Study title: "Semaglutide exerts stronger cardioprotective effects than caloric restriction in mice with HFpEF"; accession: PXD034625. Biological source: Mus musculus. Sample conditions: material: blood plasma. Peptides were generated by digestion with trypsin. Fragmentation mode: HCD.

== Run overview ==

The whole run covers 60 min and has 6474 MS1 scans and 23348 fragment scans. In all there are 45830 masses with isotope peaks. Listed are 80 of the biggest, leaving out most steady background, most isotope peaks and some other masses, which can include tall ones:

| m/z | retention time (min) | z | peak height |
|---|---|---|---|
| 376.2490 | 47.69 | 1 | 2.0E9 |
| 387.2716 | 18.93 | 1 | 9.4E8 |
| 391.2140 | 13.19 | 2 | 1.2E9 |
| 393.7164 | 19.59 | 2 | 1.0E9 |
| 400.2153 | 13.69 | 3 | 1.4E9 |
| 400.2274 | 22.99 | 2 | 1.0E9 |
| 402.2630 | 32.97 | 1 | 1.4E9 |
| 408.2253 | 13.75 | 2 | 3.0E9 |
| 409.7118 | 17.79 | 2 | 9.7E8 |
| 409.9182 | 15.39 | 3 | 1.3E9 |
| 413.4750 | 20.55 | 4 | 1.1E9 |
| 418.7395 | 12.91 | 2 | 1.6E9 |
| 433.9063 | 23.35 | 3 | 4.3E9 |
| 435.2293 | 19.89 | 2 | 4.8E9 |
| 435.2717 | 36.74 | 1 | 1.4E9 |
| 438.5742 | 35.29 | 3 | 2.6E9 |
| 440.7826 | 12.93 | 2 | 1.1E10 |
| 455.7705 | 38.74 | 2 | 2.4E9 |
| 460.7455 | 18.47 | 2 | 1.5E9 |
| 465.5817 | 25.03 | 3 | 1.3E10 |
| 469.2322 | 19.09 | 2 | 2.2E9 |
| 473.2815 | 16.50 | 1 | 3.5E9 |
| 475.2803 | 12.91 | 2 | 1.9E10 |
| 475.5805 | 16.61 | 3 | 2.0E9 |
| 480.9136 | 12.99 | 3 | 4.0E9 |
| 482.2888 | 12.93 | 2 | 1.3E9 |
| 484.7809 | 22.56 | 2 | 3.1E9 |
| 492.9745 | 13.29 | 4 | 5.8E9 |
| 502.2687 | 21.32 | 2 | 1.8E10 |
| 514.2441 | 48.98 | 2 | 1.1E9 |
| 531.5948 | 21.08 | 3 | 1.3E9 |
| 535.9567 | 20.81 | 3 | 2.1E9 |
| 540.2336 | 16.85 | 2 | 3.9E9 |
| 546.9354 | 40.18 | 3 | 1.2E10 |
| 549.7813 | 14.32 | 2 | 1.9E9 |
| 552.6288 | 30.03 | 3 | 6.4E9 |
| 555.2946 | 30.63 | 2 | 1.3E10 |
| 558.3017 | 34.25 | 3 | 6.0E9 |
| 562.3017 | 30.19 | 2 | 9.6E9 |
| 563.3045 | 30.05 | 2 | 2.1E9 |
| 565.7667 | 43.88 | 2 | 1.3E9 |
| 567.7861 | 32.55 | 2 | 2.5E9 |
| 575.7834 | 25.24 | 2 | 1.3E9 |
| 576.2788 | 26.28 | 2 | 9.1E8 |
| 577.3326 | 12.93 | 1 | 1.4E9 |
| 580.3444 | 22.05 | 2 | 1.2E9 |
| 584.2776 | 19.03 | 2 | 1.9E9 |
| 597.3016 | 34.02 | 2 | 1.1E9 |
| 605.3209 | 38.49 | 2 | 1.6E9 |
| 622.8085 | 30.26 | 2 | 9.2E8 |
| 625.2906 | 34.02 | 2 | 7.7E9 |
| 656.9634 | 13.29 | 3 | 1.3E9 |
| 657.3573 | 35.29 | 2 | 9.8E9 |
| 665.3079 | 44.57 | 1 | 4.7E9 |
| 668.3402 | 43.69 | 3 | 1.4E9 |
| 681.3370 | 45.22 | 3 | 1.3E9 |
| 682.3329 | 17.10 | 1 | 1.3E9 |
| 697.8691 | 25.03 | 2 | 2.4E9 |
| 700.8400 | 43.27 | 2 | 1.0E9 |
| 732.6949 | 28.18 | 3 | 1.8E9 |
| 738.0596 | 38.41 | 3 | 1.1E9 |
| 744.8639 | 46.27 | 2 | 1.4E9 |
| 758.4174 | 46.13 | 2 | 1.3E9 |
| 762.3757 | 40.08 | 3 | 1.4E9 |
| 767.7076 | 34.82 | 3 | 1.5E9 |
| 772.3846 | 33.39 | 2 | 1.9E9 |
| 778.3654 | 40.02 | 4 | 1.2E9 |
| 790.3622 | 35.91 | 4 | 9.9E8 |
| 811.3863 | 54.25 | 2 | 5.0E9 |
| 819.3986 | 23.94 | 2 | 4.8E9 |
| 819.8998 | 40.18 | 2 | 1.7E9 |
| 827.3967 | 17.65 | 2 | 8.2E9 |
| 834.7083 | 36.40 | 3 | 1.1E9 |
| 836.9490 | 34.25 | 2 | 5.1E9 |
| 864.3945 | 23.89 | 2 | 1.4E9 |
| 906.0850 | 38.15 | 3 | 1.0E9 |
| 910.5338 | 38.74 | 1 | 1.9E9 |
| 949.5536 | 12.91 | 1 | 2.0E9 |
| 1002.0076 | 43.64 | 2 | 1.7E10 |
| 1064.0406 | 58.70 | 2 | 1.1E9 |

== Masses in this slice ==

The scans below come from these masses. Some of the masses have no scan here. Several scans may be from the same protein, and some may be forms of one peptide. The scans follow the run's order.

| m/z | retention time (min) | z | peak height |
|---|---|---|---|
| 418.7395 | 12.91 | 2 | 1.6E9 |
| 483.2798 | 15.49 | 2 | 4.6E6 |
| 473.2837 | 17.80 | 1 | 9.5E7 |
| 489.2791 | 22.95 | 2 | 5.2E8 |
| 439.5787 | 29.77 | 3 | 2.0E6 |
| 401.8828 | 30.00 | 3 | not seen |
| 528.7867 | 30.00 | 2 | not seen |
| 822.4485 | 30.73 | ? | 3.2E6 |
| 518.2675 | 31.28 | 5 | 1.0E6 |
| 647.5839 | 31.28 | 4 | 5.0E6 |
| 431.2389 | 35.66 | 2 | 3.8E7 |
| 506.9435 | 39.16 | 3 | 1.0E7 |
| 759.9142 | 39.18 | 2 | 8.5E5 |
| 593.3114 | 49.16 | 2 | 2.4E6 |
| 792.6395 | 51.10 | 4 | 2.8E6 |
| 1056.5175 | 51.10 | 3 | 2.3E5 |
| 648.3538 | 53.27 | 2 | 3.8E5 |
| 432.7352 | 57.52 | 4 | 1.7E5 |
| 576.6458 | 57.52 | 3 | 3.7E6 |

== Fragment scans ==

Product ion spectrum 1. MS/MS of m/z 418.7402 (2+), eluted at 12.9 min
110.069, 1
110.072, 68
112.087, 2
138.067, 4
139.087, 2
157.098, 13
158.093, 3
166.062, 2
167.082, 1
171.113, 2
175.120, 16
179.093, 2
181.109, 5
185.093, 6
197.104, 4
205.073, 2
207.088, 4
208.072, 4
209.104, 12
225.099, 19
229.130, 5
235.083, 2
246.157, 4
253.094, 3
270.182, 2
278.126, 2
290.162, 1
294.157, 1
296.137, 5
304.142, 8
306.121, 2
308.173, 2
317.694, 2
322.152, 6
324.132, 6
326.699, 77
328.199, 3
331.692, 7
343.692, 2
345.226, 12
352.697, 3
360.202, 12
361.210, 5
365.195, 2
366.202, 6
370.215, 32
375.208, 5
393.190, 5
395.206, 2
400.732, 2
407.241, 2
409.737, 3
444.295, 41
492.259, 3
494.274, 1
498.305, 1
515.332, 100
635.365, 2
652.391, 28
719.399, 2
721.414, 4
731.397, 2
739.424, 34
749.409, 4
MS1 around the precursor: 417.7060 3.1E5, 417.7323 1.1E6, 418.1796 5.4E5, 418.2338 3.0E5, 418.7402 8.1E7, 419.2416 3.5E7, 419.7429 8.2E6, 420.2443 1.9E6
Peak assignments:
* 175.120 = y1
* 246.157 = y2
* 345.226 = y3
* 444.295 = y4
* 515.332 = y5
* 652.391 = y6
* 326.699 = y6(2+)
* 739.424 = y7
* 370.215 = y7(2+)
* 185.093 = b2
* 322.152 = b3
* 393.190 = b4
* 492.259 = b5
* 158.093 = y1-17
* 229.130 = y2-17
* 328.199 = y3-17
* 498.305 = y5-17
* 635.365 = y6-17
* 721.414 = y7-18
* 361.210 = y7-18(2+)
* 167.082 = b2-18
* 304.142 = b3-18
* 157.098 = a2
* 294.157 = a3
* 365.195 = a4
* 409.737 = precursor-18(2+)
* 171.113 = internal AV
* 181.109 = internal HA-28
* 197.104 = internal SH-28
* 207.088 = internal SH-18
* 209.104 = internal HA
* 225.099 = internal SH
* 270.182 = internal AVV
* 278.126 = internal SHA-18
* 296.137 = internal SHA
* 308.173 = internal HAV
* 395.206 = internal SHAV
* 407.241 = internal HAVV
* 110.072 = Imm-H
* 112.087 = Imm-R-17
Candidate: PSHAVVAR (confident)
Protein: Serotransferrin (Tf, Q921I1)

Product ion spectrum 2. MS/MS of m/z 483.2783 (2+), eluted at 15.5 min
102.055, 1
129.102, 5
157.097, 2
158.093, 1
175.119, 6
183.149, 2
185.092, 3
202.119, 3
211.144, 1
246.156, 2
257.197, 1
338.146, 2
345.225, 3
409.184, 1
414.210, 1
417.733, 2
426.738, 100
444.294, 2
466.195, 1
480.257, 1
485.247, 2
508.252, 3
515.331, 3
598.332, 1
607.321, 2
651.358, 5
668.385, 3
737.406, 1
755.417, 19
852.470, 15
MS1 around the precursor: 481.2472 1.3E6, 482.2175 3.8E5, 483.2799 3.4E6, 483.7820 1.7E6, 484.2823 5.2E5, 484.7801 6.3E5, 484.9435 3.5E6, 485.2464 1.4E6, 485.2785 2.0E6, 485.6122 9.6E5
Against scan 1, this peptide measures about 129.08 Da heavier. The peaks in common include scan 1's y1, y2, y3, y4 and y5.
Peak assignments:
* 175.119 = y1
* 246.156 = y2
* 345.225 = y3
* 444.294 = y4
* 515.331 = y5
* 668.385 = y6
* 755.417 = y7
* 852.470 = y8
* 426.738 = y8(2+)
* 211.144 = b2
* 158.093 = y1-17
* 651.358 = y6-17
* 737.406 = y7-18
* 417.733 = y8-18(2+)
* 183.149 = a2
* 157.097 = internal PS-28
* 185.092 = internal PS
* 338.146 = internal PSH[Oxidation]
* 409.184 = internal PSH[Oxidation]A
* 508.252 = internal PSH[Oxidation]AV
* 607.321 = internal PSH[Oxidation]AVV
Candidate: IPSH[Oxidation]AVVAR (fairly confident)
Protein: Serotransferrin (Tf, Q921I1)

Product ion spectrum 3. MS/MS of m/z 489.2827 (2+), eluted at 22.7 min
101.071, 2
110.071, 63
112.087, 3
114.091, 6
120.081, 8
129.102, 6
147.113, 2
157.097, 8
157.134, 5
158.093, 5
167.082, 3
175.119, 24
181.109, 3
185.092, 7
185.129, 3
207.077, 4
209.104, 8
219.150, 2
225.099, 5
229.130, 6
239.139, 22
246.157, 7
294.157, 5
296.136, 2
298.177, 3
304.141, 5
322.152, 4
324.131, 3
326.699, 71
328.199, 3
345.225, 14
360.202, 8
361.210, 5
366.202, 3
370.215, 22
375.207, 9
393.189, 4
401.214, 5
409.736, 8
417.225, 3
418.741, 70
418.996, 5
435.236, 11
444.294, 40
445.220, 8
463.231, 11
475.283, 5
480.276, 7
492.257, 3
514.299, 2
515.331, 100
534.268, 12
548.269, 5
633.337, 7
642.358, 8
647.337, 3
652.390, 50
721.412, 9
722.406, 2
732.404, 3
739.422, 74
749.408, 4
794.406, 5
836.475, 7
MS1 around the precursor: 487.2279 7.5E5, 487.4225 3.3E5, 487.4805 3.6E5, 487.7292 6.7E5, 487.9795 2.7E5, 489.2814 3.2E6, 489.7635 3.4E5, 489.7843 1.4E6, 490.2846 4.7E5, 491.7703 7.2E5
Compared with scan 2, the neutral mass is about 12.01 Da heavier. Shared peaks include that scan's y1, y2, y3, y4 and y5.
Peak assignments:
* 175.119 = y1
* 246.157 = y2
* 345.225 = y3
* 444.294 = y4
* 515.331 = y5
* 652.390 = y6
* 326.699 = y6(2+)
* 739.422 = y7
* 370.215 = y7(2+)
* 836.475 = y8
* 418.741 = y8(2+)
* 239.139 = b2
* 463.231 = b4
* 534.268 = b5
* 633.337 = b6
* 732.404 = b7
* 158.093 = y1-17
* 229.130 = y2-17
* 328.199 = y3-17
* 721.412 = y7-18
* 361.210 = y7-18(2+)
* 409.736 = y8-18(2+)
* 445.220 = b4-18
* 114.091 = a1
* 298.177 = a3
* 435.236 = a4
* 480.276 = precursor-18(2+)
* 157.097 = internal PS-28
* 167.082 = internal PS-18
* 181.109 = internal HA-28
* 185.092 = internal PS
* 209.104 = internal HA
* 225.099 = internal SH
* 296.136 = internal SHA
* 304.141 = internal PSH-18
* 322.152 = internal PSH
* 393.189 = internal PSHA
* 492.257 = internal PSHAV
* 110.071 = Imm-H
* 112.087 = Imm-R-17
Candidate: [Formyl]-IPSHAVVAR (fairly confident)
Protein: Serotransferrin (Tf, Q921I1)

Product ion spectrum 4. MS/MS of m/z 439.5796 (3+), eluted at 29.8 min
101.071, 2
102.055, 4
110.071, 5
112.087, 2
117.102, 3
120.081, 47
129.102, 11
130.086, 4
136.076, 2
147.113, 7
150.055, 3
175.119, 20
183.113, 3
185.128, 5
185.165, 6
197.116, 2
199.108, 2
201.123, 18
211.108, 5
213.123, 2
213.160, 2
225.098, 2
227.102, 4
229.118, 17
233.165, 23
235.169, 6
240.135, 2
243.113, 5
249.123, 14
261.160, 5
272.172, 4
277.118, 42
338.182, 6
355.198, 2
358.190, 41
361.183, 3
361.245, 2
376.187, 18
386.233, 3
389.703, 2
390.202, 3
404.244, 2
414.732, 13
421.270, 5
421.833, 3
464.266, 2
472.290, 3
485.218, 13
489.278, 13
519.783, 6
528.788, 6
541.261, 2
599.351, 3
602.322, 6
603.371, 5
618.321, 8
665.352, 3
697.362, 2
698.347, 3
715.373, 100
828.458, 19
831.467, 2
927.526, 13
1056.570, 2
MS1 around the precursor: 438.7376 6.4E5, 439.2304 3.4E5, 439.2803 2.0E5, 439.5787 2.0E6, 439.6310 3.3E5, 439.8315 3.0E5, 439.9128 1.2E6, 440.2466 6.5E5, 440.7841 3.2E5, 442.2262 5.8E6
Peak assignments:
* 175.119 = y1
* 361.183 = y3
* 618.321 = y5
* 715.373 = y6
* 358.190 = y6(2+)
* 414.732 = y7(2+)
* 927.526 = y8
* 464.266 = y8(2+)
* 1056.570 = y9
* 528.788 = y9(2+)
* 602.322 = y10(2+)
* 261.160 = b2
* 390.202 = b3
* 828.458 = b7
* 697.362 = y6-18
* 698.347 = y6-17
* 519.783 = y9-18(2+)
* 233.165 = a2
* 185.165 = internal VL-28
* 199.108 = internal PE-28
* 201.123 = internal EV-28
* 211.108 = internal EV-18
* 213.160 = internal VL
* 227.102 = internal PE
* 229.118 = internal EV
* 249.123 = internal FE-28
* 277.118 = internal FE
* 355.198 = internal PEK
* 376.187 = internal FEV
* 541.261 = internal PEKAD
* 102.055 = Imm-E
* 112.087 = Imm-R-17
* 120.081 = Imm-F
Candidate: IFEVLPEKADR (confident)
Protein: Serotransferrin (Tf, Q921I1)

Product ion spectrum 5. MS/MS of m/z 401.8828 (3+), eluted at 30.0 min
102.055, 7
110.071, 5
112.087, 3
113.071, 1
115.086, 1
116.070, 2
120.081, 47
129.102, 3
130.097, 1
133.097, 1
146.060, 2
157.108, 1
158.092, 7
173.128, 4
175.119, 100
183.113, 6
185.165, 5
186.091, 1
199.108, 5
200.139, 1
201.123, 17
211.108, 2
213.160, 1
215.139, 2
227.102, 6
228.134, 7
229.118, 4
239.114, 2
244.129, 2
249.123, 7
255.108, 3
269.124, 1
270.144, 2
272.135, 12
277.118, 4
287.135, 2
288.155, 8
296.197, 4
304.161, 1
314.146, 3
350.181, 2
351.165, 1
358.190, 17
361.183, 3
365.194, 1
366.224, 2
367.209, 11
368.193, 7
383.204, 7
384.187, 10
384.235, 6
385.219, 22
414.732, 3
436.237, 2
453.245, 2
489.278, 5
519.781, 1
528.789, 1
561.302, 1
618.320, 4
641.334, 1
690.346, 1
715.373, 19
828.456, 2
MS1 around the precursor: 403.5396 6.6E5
Relative to scan 4, this peptide measures about 113.09 Da lighter. Recurring here: scan 4's y1, y3, y5, y6(2+), y7(2+) and y9(2+). Shifted by that mass: that scan's b3 to 277.118 (b2 here).
Peak assignments:
* 175.119 = y1
* 361.183 = y3
* 618.320 = y5
* 358.190 = y6(2+)
* 828.456 = y7
* 414.732 = y7(2+)
* 528.789 = y9(2+)
* 277.118 = b2
* 157.108 = y1-18
* 158.092 = y1-17
* 272.135 = y2-18
* 519.781 = y9-18(2+)
* 249.123 = a2
* 185.165 = internal VL-28
* 199.108 = internal PE-28
* 200.139 = internal KA
* 201.123 = internal EV-28
* 211.108 = internal EV-18
* 213.160 = internal VL
* 227.102 = internal PE
* 229.118 = internal EV
* 102.055 = Imm-E
* 112.087 = Imm-R-17
* 120.081 = Imm-F
Candidate: FEVLPEKADR (confident)
Protein: Serotransferrin (Tf, Q921I1)

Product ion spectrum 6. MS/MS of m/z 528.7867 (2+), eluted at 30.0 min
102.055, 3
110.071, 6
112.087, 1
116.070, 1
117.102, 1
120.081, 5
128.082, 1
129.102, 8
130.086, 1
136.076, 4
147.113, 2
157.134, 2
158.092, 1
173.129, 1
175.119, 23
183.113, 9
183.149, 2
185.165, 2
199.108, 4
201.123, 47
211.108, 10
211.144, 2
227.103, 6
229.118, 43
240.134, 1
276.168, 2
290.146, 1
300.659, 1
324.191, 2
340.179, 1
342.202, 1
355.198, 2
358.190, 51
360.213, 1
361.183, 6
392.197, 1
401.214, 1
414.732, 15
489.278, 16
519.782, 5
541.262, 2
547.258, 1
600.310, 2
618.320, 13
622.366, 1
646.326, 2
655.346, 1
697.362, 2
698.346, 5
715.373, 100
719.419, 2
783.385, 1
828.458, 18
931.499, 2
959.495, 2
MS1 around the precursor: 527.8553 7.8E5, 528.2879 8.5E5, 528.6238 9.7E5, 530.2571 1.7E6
Compared with scan 5, this peptide measures about 147.07 Da lighter. Shared peaks include scan 5's y1, y3, y5, y6(2+), y7 and y7(2+).
Peak assignments:
* 175.119 = y1
* 290.146 = y2
* 361.183 = y3
* 489.278 = y4
* 618.320 = y5
* 715.373 = y6
* 358.190 = y6(2+)
* 828.458 = y7
* 414.732 = y7(2+)
* 229.118 = b2
* 342.202 = b3
* 158.092 = y1-17
* 600.310 = y5-18
* 300.659 = y5-18(2+)
* 697.362 = y6-18
* 698.346 = y6-17
* 211.108 = b2-18
* 324.191 = b3-18
* 102.055 = a1
* 201.123 = a2
* 519.782 = precursor-18(2+)
* 183.149 = internal LP-28
* 199.108 = internal PE-28
* 211.144 = internal LP
* 227.103 = internal PE
* 355.198 = internal PEK
* 541.262 = internal PEKAD
* 112.087 = Imm-R-17
Candidate: EVLPEKADR (confident)
Protein: Serotransferrin (Tf, Q921I1)

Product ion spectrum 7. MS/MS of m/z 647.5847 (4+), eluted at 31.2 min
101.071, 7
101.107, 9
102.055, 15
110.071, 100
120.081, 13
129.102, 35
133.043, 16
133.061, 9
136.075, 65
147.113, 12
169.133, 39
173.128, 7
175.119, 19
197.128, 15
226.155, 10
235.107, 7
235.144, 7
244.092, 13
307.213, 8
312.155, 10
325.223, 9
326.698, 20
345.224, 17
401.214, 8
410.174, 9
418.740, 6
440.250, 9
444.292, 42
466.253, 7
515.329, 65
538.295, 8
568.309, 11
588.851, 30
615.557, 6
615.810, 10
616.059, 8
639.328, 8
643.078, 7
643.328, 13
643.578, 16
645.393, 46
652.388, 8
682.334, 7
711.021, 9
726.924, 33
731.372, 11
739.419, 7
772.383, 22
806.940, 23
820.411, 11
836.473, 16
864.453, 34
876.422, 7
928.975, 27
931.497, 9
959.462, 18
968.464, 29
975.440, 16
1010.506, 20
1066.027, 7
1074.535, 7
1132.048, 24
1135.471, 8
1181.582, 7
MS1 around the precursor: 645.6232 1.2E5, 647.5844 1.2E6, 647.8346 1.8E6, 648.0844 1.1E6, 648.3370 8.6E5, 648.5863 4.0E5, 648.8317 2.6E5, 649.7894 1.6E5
Against scan 1, this peptide measures about 1750.84 Da heavier. Recurring here: scan 1's y1, y3, y4, y5, y6, y6(2+) and y7.
Peak assignments:
* 175.119 = y1
* 345.224 = y3
* 444.292 = y4
* 515.329 = y5
* 652.388 = y6
* 326.698 = y6(2+)
* 739.419 = y7
* 836.473 = y8
* 418.740 = y8(2+)
* 588.851 = y11(2+)
* 645.393 = y12(2+)
* 726.924 = y13(2+)
* 806.940 = y14(2+)
* 538.295 = y14(3+)
* 864.453 = y15(2+)
* 928.975 = y16(2+)
* 1010.506 = y17(2+)
* 1074.535 = y18(2+)
* 1132.048 = y19(2+)
* 1181.582 = y20(2+)
* 820.411 = y21(3+)
* 615.557 = y21(4+)
* 226.155 = b2
* 325.223 = b3
* 440.250 = b4
* 568.309 = b5
* 731.372 = b6
* 975.440 = b8
* 1135.471 = b9
* 876.422 = b14(2+)
* 968.464 = b16(2+)
* 1066.027 = y18-17(2+)
* 307.213 = b3-18
* 959.462 = b16-18(2+)
* 101.107 = a1
* 643.078 = precursor-18(4+)
* 643.328 = precursor-17(4+)
* 169.133 = internal PV-28
* 197.128 = internal PV
* 244.092 = internal DQ
* 312.155 = internal PVD
* 101.071 = Imm-Q
* 102.055 = Imm-E
* 110.071 = Imm-H
* 133.043 = Imm-C(cam)
* 136.075 = Imm-Y
* 615.810 = y21(4+) iso1
* 616.059 = y21(4+) iso2
* 643.578 = precursor-17(4+) iso1
Candidate: KPVDQYEDC[Carbamidomethyl]YLARIPSHAVVAR (confident)
Protein: Serotransferrin (Tf, Q921I1)

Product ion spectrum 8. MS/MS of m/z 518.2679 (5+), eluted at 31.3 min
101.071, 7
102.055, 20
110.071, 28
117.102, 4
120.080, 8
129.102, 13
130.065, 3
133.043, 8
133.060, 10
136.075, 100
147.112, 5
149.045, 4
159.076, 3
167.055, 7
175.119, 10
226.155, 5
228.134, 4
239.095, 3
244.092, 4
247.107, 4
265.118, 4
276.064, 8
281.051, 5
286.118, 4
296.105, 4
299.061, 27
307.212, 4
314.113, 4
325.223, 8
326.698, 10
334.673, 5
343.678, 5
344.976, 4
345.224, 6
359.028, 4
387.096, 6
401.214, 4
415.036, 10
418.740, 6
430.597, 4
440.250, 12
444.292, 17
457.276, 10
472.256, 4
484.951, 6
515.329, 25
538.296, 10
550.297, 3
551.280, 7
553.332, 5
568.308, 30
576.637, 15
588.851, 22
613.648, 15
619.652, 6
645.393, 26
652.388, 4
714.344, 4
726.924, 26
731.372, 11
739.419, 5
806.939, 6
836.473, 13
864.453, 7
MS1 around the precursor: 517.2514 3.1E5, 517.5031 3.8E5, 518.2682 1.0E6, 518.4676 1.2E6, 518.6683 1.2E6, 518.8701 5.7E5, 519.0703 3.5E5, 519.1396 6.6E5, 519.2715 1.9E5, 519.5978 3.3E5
Same neutral mass as scan 7, in a different charge state and at about the same time. Shared peaks include scan 7's y8, y8(2+), y11(2+), y12(2+), y13(2+), y14(2+), y14(3+) and y15(2+).
Peak assignments:
* 175.119 = y1
* 345.224 = y3
* 444.292 = y4
* 515.329 = y5
* 652.388 = y6
* 326.698 = y6(2+)
* 739.419 = y7
* 836.473 = y8
* 418.740 = y8(2+)
* 553.332 = y10(2+)
* 588.851 = y11(2+)
* 645.393 = y12(2+)
* 430.597 = y12(3+)
* 726.924 = y13(2+)
* 484.951 = y13(3+)
* 806.939 = y14(2+)
* 538.296 = y14(3+)
* 864.453 = y15(2+)
* 576.637 = y15(3+)
* 619.652 = y16(3+)
* 226.155 = b2
* 325.223 = b3
* 440.250 = b4
* 568.308 = b5
* 731.372 = b6
* 307.212 = b3-18
* 550.297 = b5-18
* 551.280 = b5-17
* 714.344 = b6-17
* 244.092 = internal DQ
* 276.064 = internal DC[Carbamidomethyl]
* 101.071 = Imm-Q
* 102.055 = Imm-E
* 110.071 = Imm-H
* 133.043 = Imm-C(cam)
* 136.075 = Imm-Y
Candidate: KPVDQYEDC[Carbamidomethyl]YLARIPSHAVVAR (confident)
Protein: Serotransferrin (Tf, Q921I1)

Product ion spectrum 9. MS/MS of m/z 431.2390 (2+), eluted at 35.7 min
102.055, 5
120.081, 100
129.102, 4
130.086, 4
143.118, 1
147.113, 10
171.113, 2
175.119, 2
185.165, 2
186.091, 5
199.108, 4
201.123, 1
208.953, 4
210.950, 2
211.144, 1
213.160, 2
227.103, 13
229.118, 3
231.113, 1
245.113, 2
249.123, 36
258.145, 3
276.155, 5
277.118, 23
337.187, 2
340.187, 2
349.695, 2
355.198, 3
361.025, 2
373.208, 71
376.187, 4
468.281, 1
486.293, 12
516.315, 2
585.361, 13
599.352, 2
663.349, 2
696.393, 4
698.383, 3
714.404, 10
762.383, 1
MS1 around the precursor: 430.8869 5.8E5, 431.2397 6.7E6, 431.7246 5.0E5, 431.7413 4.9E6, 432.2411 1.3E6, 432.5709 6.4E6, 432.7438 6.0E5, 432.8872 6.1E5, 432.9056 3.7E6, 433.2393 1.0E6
Against scan 5, the neutral mass is about 342.16 Da lighter. The peaks in common include scan 5's b2. Shifted by that mass: scan 5's y5 to 276.155 (y2 here), y7 to 486.293 (y4 here).
Peak assignments:
* 147.113 = y1
* 276.155 = y2
* 373.208 = y3
* 486.293 = y4
* 585.361 = y5
* 714.404 = y6
* 277.118 = b2
* 376.187 = b3
* 129.102 = y1-18
* 130.086 = y1-17
* 258.145 = y2-18
* 355.198 = y3-18
* 468.281 = y4-18
* 696.393 = y6-18
* 249.123 = a2
* 185.165 = internal VL-28
* 199.108 = internal PE-28
* 201.123 = internal EV-28
* 211.144 = internal LP
* 213.160 = internal VL
* 227.103 = internal PE
* 229.118 = internal EV
* 340.187 = internal LPE
* 102.055 = Imm-E
* 120.081 = Imm-F
Candidate: FEVLPEK (confident)
Protein: Serotransferrin (Tf, Q921I1)

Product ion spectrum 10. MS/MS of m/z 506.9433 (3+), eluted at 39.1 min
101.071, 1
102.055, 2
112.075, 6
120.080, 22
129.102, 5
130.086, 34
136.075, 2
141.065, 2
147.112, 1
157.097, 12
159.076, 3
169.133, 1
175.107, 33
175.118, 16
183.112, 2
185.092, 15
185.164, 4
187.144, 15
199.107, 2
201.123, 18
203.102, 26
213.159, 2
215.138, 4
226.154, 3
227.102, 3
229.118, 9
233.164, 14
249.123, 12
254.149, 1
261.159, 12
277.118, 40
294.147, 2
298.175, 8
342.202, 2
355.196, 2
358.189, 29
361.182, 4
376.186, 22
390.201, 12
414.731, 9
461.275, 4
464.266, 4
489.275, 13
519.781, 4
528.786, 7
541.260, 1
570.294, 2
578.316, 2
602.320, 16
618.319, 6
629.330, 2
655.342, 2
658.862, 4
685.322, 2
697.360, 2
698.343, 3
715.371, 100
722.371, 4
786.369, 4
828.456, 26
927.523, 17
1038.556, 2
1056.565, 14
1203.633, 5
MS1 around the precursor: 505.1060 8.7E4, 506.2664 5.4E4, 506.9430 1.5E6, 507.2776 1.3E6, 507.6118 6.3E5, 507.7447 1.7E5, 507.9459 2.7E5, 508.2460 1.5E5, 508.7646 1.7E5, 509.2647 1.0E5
Compared with scan 4, this peptide measures about 202.09 Da heavier. The peaks in common include scan 4's y6, y6(2+), y7(2+), y8, y8(2+), y9, y9(2+) and y10(2+).
Peak assignments:
* 175.118 = y1
* 361.182 = y3
* 489.275 = y4
* 618.319 = y5
* 715.371 = y6
* 358.189 = y6(2+)
* 828.456 = y7
* 414.731 = y7(2+)
* 927.523 = y8
* 464.266 = y8(2+)
* 1056.565 = y9
* 528.786 = y9(2+)
* 1203.633 = y10
* 602.320 = y10(2+)
* 658.862 = y11(2+)
* 203.102 = b2
* 697.360 = y6-18
* 698.343 = y6-17
* 1038.556 = y9-18
* 519.781 = y9-18(2+)
* 185.092 = b2-18
* 298.175 = b3-18
* 175.107 = a2
* 185.164 = internal VL-28
* 187.144 = internal TI-28
* 199.107 = internal PE-28
* 201.123 = internal EV-28
* 213.159 = internal VL
* 215.138 = internal TI
* 227.102 = internal PE
* 229.118 = internal EV
* 233.164 = internal IF-28
* 249.123 = internal FE-28
* 261.159 = internal IF
* 277.118 = internal FE
* 342.202 = internal EVL
* 355.196 = internal PEK
* 376.186 = internal FEV
* 390.201 = internal IFE
* 541.260 = internal PEKAD
* 102.055 = Imm-E
* 120.080 = Imm-F
Candidate: TTIFEVLPEKADR (confident)
Protein: Serotransferrin (Tf, Q921I1)

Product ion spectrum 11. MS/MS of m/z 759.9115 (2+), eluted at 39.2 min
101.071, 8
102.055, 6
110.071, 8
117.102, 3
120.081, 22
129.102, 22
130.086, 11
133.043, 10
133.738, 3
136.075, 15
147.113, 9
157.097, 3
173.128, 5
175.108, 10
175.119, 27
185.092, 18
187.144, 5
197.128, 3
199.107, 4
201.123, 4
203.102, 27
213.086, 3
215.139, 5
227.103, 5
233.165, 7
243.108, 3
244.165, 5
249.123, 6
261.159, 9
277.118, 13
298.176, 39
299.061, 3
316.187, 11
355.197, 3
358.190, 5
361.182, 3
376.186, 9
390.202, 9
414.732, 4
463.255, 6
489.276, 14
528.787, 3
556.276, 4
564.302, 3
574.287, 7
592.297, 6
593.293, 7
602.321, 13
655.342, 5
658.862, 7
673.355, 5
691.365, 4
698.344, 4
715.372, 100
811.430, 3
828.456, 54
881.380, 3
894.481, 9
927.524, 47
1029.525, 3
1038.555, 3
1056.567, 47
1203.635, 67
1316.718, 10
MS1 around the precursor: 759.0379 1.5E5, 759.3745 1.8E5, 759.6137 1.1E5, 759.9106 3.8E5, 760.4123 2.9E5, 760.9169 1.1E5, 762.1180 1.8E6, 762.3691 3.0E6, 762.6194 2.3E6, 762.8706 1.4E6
The same neutral mass as scan 10, at another charge and at about the same time. The peaks in common include that scan's y7, y7(2+), y8, y9, y9(2+), y10, y10(2+) and y11(2+).
Peak assignments:
* 175.119 = y1
* 361.182 = y3
* 489.276 = y4
* 715.372 = y6
* 358.190 = y6(2+)
* 828.456 = y7
* 414.732 = y7(2+)
* 927.524 = y8
* 1056.567 = y9
* 528.787 = y9(2+)
* 1203.635 = y10
* 602.321 = y10(2+)
* 1316.718 = y11
* 658.862 = y11(2+)
* 203.102 = b2
* 316.187 = b3
* 463.255 = b4
* 592.297 = b5
* 691.365 = b6
* 698.344 = y6-17
* 811.430 = y7-17
* 1038.555 = y9-18
* 185.092 = b2-18
* 298.176 = b3-18
* 574.287 = b5-18
* 673.355 = b6-18
* 175.108 = a2
* 564.302 = a5
* 187.144 = internal TI-28
* 197.128 = internal TI-18
* 199.107 = internal PE-28
* 215.139 = internal TI
* 227.103 = internal PE
* 233.165 = internal IF-28
* 249.123 = internal FE-28
* 261.159 = internal IF
* 277.118 = internal FE
* 355.197 = internal PEK
* 376.186 = internal FEV
* 390.202 = internal IFE
* 102.055 = Imm-E
* 120.081 = Imm-F
Candidate: TTIFEVLPEKADR (confident)
Protein: Serotransferrin (Tf, Q921I1)

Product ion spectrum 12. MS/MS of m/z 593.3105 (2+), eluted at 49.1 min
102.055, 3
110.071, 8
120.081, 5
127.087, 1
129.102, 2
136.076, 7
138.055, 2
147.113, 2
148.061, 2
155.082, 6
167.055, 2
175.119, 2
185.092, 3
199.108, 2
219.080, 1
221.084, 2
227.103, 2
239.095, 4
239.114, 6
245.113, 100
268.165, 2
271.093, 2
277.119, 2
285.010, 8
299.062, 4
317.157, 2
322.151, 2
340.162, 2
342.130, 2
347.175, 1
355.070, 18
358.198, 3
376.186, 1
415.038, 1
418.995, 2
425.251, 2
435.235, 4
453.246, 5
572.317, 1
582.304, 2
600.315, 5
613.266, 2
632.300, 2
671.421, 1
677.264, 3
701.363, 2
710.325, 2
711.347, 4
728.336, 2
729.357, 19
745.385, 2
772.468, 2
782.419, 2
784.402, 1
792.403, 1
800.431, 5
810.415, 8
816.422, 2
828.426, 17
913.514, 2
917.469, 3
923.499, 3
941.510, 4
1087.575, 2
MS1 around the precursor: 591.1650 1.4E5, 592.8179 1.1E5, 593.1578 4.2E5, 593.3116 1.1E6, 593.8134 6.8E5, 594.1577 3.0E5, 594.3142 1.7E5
Peak assignments:
* 148.061 = y1
* 245.113 = y2
* 358.198 = y3
* 239.114 = b2
* 340.162 = b3
* 453.246 = b4
* 600.315 = b5
* 729.357 = b6
* 828.426 = b7
* 941.510 = b8
* 227.103 = y2-18
* 322.151 = b3-18
* 435.235 = b4-18
* 582.304 = b5-18
* 711.347 = b6-18
* 810.415 = b7-18
* 923.499 = b8-18
* 425.251 = a4
* 572.317 = a5
* 701.363 = a6
* 800.431 = a7
* 913.514 = a8
* 277.119 = internal FE
* 376.186 = internal FEV
* 102.055 = Imm-E
* 110.071 = Imm-H
* 120.081 = Imm-F
Candidate: HTTIFEVLPE (confident)
Protein: Serotransferrin (Tf, Q921I1)

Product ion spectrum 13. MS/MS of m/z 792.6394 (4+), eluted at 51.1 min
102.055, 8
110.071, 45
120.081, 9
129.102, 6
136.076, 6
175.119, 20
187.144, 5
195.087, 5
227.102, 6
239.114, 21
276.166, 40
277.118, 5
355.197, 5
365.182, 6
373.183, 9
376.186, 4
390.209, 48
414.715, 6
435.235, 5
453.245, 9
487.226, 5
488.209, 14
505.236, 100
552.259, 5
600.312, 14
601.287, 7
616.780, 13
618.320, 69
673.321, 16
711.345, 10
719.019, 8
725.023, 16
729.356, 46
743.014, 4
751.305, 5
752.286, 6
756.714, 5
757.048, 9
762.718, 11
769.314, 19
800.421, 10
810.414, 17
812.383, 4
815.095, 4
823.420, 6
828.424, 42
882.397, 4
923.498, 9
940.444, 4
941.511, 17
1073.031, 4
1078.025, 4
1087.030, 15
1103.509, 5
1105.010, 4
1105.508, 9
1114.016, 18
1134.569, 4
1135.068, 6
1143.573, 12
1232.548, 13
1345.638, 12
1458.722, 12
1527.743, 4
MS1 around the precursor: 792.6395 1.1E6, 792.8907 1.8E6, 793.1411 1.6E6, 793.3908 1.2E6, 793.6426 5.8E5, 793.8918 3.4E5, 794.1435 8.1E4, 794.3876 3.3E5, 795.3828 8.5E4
Compared with scan 12, this peptide measures about 1981.92 Da heavier. The peaks in common include scan 12's b2, b4, b5, b6, b7 and b8.
Peak assignments:
* 175.119 = y1
* 276.166 = y2
* 390.209 = y3
* 505.236 = y4
* 618.320 = y5
* 769.314 = y6
* 882.397 = y7
* 1114.016 = y18(2+)
* 743.014 = y18(3+)
* 239.114 = b2
* 453.245 = b4
* 600.312 = b5
* 729.356 = b6
* 365.182 = b6(2+)
* 828.424 = b7
* 414.715 = b7(2+)
* 941.511 = b8
* 1087.030 = b18(2+)
* 725.023 = b18(3+)
* 1143.573 = b19(2+)
* 762.718 = b19(3+)
* 373.183 = y3-17
* 487.226 = y4-18
* 488.209 = y4-17
* 601.287 = y5-17
* 751.305 = y6-18
* 752.286 = y6-17
* 1105.010 = y18-18(2+)
* 1105.508 = y18-17(2+)
* 435.235 = b4-18
* 711.345 = b6-18
* 810.414 = b7-18
* 923.498 = b8-18
* 1078.025 = b18-18(2+)
* 1134.569 = b19-18(2+)
* 1135.068 = b19-17(2+)
* 227.102 = internal PE
* 277.118 = internal FE
* 355.197 = internal PEK
* 376.186 = internal FEV
* 102.055 = Imm-E
* 110.071 = Imm-H
* 120.081 = Imm-F
* 136.076 = Imm-Y
Candidate: HTTIFEVLPEKADRDQYELLC[Trioxidation]LDNTR (fairly confident)
Protein: Serotransferrin (Tf, Q921I1)

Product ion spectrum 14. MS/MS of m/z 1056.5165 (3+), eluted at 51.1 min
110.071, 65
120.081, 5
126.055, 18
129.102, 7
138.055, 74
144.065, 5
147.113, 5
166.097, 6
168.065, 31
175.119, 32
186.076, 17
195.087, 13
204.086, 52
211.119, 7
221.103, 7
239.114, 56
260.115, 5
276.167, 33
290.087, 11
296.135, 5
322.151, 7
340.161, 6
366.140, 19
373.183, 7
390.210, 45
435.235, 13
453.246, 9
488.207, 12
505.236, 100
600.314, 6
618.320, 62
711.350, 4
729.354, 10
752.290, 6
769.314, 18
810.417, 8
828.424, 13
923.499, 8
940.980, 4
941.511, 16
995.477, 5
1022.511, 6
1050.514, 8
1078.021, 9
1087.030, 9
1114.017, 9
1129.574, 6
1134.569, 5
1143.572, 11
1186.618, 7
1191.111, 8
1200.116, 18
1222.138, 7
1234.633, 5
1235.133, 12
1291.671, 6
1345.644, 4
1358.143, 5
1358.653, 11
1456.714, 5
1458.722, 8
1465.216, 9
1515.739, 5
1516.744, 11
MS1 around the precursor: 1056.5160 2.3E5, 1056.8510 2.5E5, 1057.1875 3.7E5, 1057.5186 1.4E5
The same neutral mass as scan 13, at another charge and at about the same time. Shared peaks include that scan's b19(2+), y1, y2, y3, y4, y5, y6 and y18(2+).
Peak assignments:
* 175.119 = y1
* 276.167 = y2
* 390.210 = y3
* 505.236 = y4
* 618.320 = y5
* 769.314 = y6
* 995.477 = y8
* 1114.017 = y18(2+)
* 1358.143 = y22(2+)
* 1465.216 = y24(2+)
* 1515.739 = y25(2+)
* 239.114 = b2
* 340.161 = b3
* 453.246 = b4
* 600.314 = b5
* 729.354 = b6
* 828.424 = b7
* 941.511 = b8
* 940.980 = b16(2+)
* 1022.511 = b17(2+)
* 1087.030 = b18(2+)
* 1143.572 = b19(2+)
* 1200.116 = b20(2+)
* 373.183 = y3-17
* 488.207 = y4-17
* 752.290 = y6-17
* 1456.714 = y24-17(2+)
* 221.103 = b2-18
* 322.151 = b3-18
* 435.235 = b4-18
* 711.350 = b6-18
* 810.417 = b7-18
* 923.499 = b8-18
* 1078.021 = b18-18(2+)
* 1134.569 = b19-18(2+)
* 1191.111 = b20-18(2+)
* 211.119 = a2
* 1050.514 = precursor-18(3+)
* 110.071 = Imm-H
* 120.081 = Imm-F
* 1358.653 = y22(2+) iso1
Candidate: HTTIFEVLPEKADRDQYELLC[Trioxidation]LDNTR (fairly confident)
Protein: Serotransferrin (Tf, Q921I1)

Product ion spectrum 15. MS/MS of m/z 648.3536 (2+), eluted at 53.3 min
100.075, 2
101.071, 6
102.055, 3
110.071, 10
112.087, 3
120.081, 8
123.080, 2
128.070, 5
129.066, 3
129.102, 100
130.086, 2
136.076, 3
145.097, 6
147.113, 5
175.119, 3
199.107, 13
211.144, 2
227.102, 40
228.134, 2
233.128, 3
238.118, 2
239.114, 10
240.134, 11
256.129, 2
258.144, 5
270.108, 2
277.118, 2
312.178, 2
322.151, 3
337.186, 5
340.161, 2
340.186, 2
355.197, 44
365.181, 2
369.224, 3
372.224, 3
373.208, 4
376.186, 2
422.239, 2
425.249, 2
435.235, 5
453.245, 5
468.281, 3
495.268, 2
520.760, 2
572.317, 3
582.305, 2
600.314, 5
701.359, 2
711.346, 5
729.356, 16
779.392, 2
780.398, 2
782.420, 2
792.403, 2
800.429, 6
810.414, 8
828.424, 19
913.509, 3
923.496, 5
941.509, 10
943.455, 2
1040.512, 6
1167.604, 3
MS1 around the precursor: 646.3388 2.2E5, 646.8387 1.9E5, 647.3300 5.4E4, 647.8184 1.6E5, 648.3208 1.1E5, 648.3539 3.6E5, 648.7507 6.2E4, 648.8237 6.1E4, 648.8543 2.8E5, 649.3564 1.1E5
Relative to scan 12, this peptide measures about 110.09 Da heavier. Shared peaks include that scan's b2, b3, b4, b5, b6, b7 and b8. Shifted by that mass: that scan's y1 to 258.144 (y2 here), y2 to 355.197 (y3 here), y3 to 468.281 (y4 here).
Peak assignments:
* 147.113 = y1
* 258.144 = y2
* 355.197 = y3
* 468.281 = y4
* 239.114 = b2
* 340.161 = b3
* 453.245 = b4
* 600.314 = b5
* 729.356 = b6
* 365.181 = b6(2+)
* 828.424 = b7
* 941.509 = b8
* 129.102 = y1-18
* 130.086 = y1-17
* 240.134 = y2-18
* 337.186 = y3-18
* 340.186 = y6-17(2+)
* 322.151 = b3-18
* 435.235 = b4-18
* 582.305 = b5-18
* 711.346 = b6-18
* 810.414 = b7-18
* 923.496 = b8-18
* 425.249 = a4
* 572.317 = a5
* 701.359 = a6
* 800.429 = a7
* 913.509 = a8
* 211.144 = internal LP
* 277.118 = internal FE
* 376.186 = internal FEV
* 102.055 = Imm-E
* 110.071 = Imm-H
* 120.081 = Imm-F
Candidate: HTTIFEVLPE[Dehydrated]K (leaning)
Protein: Serotransferrin (Tf, Q921I1), if the peptide is right

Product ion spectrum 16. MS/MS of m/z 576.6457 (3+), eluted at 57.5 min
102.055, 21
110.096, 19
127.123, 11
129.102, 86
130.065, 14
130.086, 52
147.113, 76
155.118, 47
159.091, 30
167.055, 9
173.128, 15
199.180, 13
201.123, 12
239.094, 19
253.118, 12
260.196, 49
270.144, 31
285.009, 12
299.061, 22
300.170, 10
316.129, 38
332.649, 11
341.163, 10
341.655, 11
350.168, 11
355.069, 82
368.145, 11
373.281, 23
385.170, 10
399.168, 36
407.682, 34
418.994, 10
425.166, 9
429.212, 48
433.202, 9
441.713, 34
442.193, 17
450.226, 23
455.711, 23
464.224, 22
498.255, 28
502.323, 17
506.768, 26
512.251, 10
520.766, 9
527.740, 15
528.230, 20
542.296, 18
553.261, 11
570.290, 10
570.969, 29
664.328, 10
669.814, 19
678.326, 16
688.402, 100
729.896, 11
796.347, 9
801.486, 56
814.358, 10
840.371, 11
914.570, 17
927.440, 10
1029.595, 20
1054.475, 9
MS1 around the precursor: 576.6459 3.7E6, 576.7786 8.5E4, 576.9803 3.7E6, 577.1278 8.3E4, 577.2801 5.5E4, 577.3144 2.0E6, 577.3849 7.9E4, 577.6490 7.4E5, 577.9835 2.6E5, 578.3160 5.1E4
Peak assignments:
* 147.113 = y1
* 260.196 = y2
* 373.281 = y3
* 502.323 = y4
* 688.402 = y5
* 801.486 = y6
* 914.570 = y7
* 1029.595 = y8
* 442.193 = b4
* 570.290 = b5
* 350.168 = b6(2+)
* 814.358 = b7
* 407.682 = b7(2+)
* 927.440 = b8
* 464.224 = b8(2+)
* 520.766 = b9(2+)
* 678.326 = b11(2+)
* 130.086 = y1-17
* 553.261 = b5-17
* 341.163 = b6-18(2+)
* 341.655 = b6-17(2+)
* 796.347 = b7-18
* 399.168 = b7-17(2+)
* 455.711 = b8-17(2+)
* 512.251 = b9-17(2+)
* 669.814 = b11-17(2+)
* 129.102 = a1
* 570.969 = precursor-17(3+)
* 300.170 = internal IW
* 316.129 = internal WE
* 429.212 = internal IWE
* 542.296 = internal LIWE
* 102.055 = Imm-E
* 159.091 = Imm-W
Candidate: [Formyl]-KNNGKEDLIWEILK (fairly confident)
Protein: Serotransferrin (Tf, Q921I1)

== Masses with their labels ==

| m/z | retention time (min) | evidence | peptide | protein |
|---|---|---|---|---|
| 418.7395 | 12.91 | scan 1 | PSHAVVAR | Tf |
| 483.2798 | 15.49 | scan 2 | IPSH[Oxidation]AVVAR | Tf |
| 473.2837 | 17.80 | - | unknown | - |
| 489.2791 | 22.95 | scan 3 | [Formyl]-IPSHAVVAR | Tf |
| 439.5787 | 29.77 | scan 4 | IFEVLPEKADR | Tf |
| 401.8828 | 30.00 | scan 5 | FEVLPEKADR | Tf |
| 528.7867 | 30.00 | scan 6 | EVLPEKADR | Tf |
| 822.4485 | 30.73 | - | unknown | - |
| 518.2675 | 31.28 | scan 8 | KPVDQYEDC[Carbamidomethyl]YLARIPSHAVVAR | Tf |
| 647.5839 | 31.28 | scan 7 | KPVDQYEDC[Carbamidomethyl]YLARIPSHAVVAR | Tf |
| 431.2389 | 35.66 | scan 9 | FEVLPEK | Tf |
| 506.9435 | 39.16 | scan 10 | TTIFEVLPEKADR | Tf |
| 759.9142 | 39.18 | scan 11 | TTIFEVLPEKADR | Tf |
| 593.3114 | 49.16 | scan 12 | HTTIFEVLPE | Tf |
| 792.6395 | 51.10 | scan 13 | HTTIFEVLPEKADRDQYELLC[Trioxidation]LDNTR | Tf |
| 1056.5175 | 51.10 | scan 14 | HTTIFEVLPEKADRDQYELLC[Trioxidation]LDNTR | Tf |
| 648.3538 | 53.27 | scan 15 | HTTIFEVLPE[Dehydrated]K (uncertain) | Tf, if the peptide is right |
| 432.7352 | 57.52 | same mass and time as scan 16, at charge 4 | [Formyl]-KNNGKEDLIWEILK | Tf |
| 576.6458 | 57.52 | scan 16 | [Formyl]-KNNGKEDLIWEILK | Tf |

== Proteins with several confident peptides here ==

- Scans 1, 2, 3, 4, 5, 6, 7, 8, 9, 10, 11, 12, 13, 14 and 16: 11 peptides of Serotransferrin (Tf, Q921I1). These scans cover residues 226-287 of its 697 residues. Scan 15 may belong here too.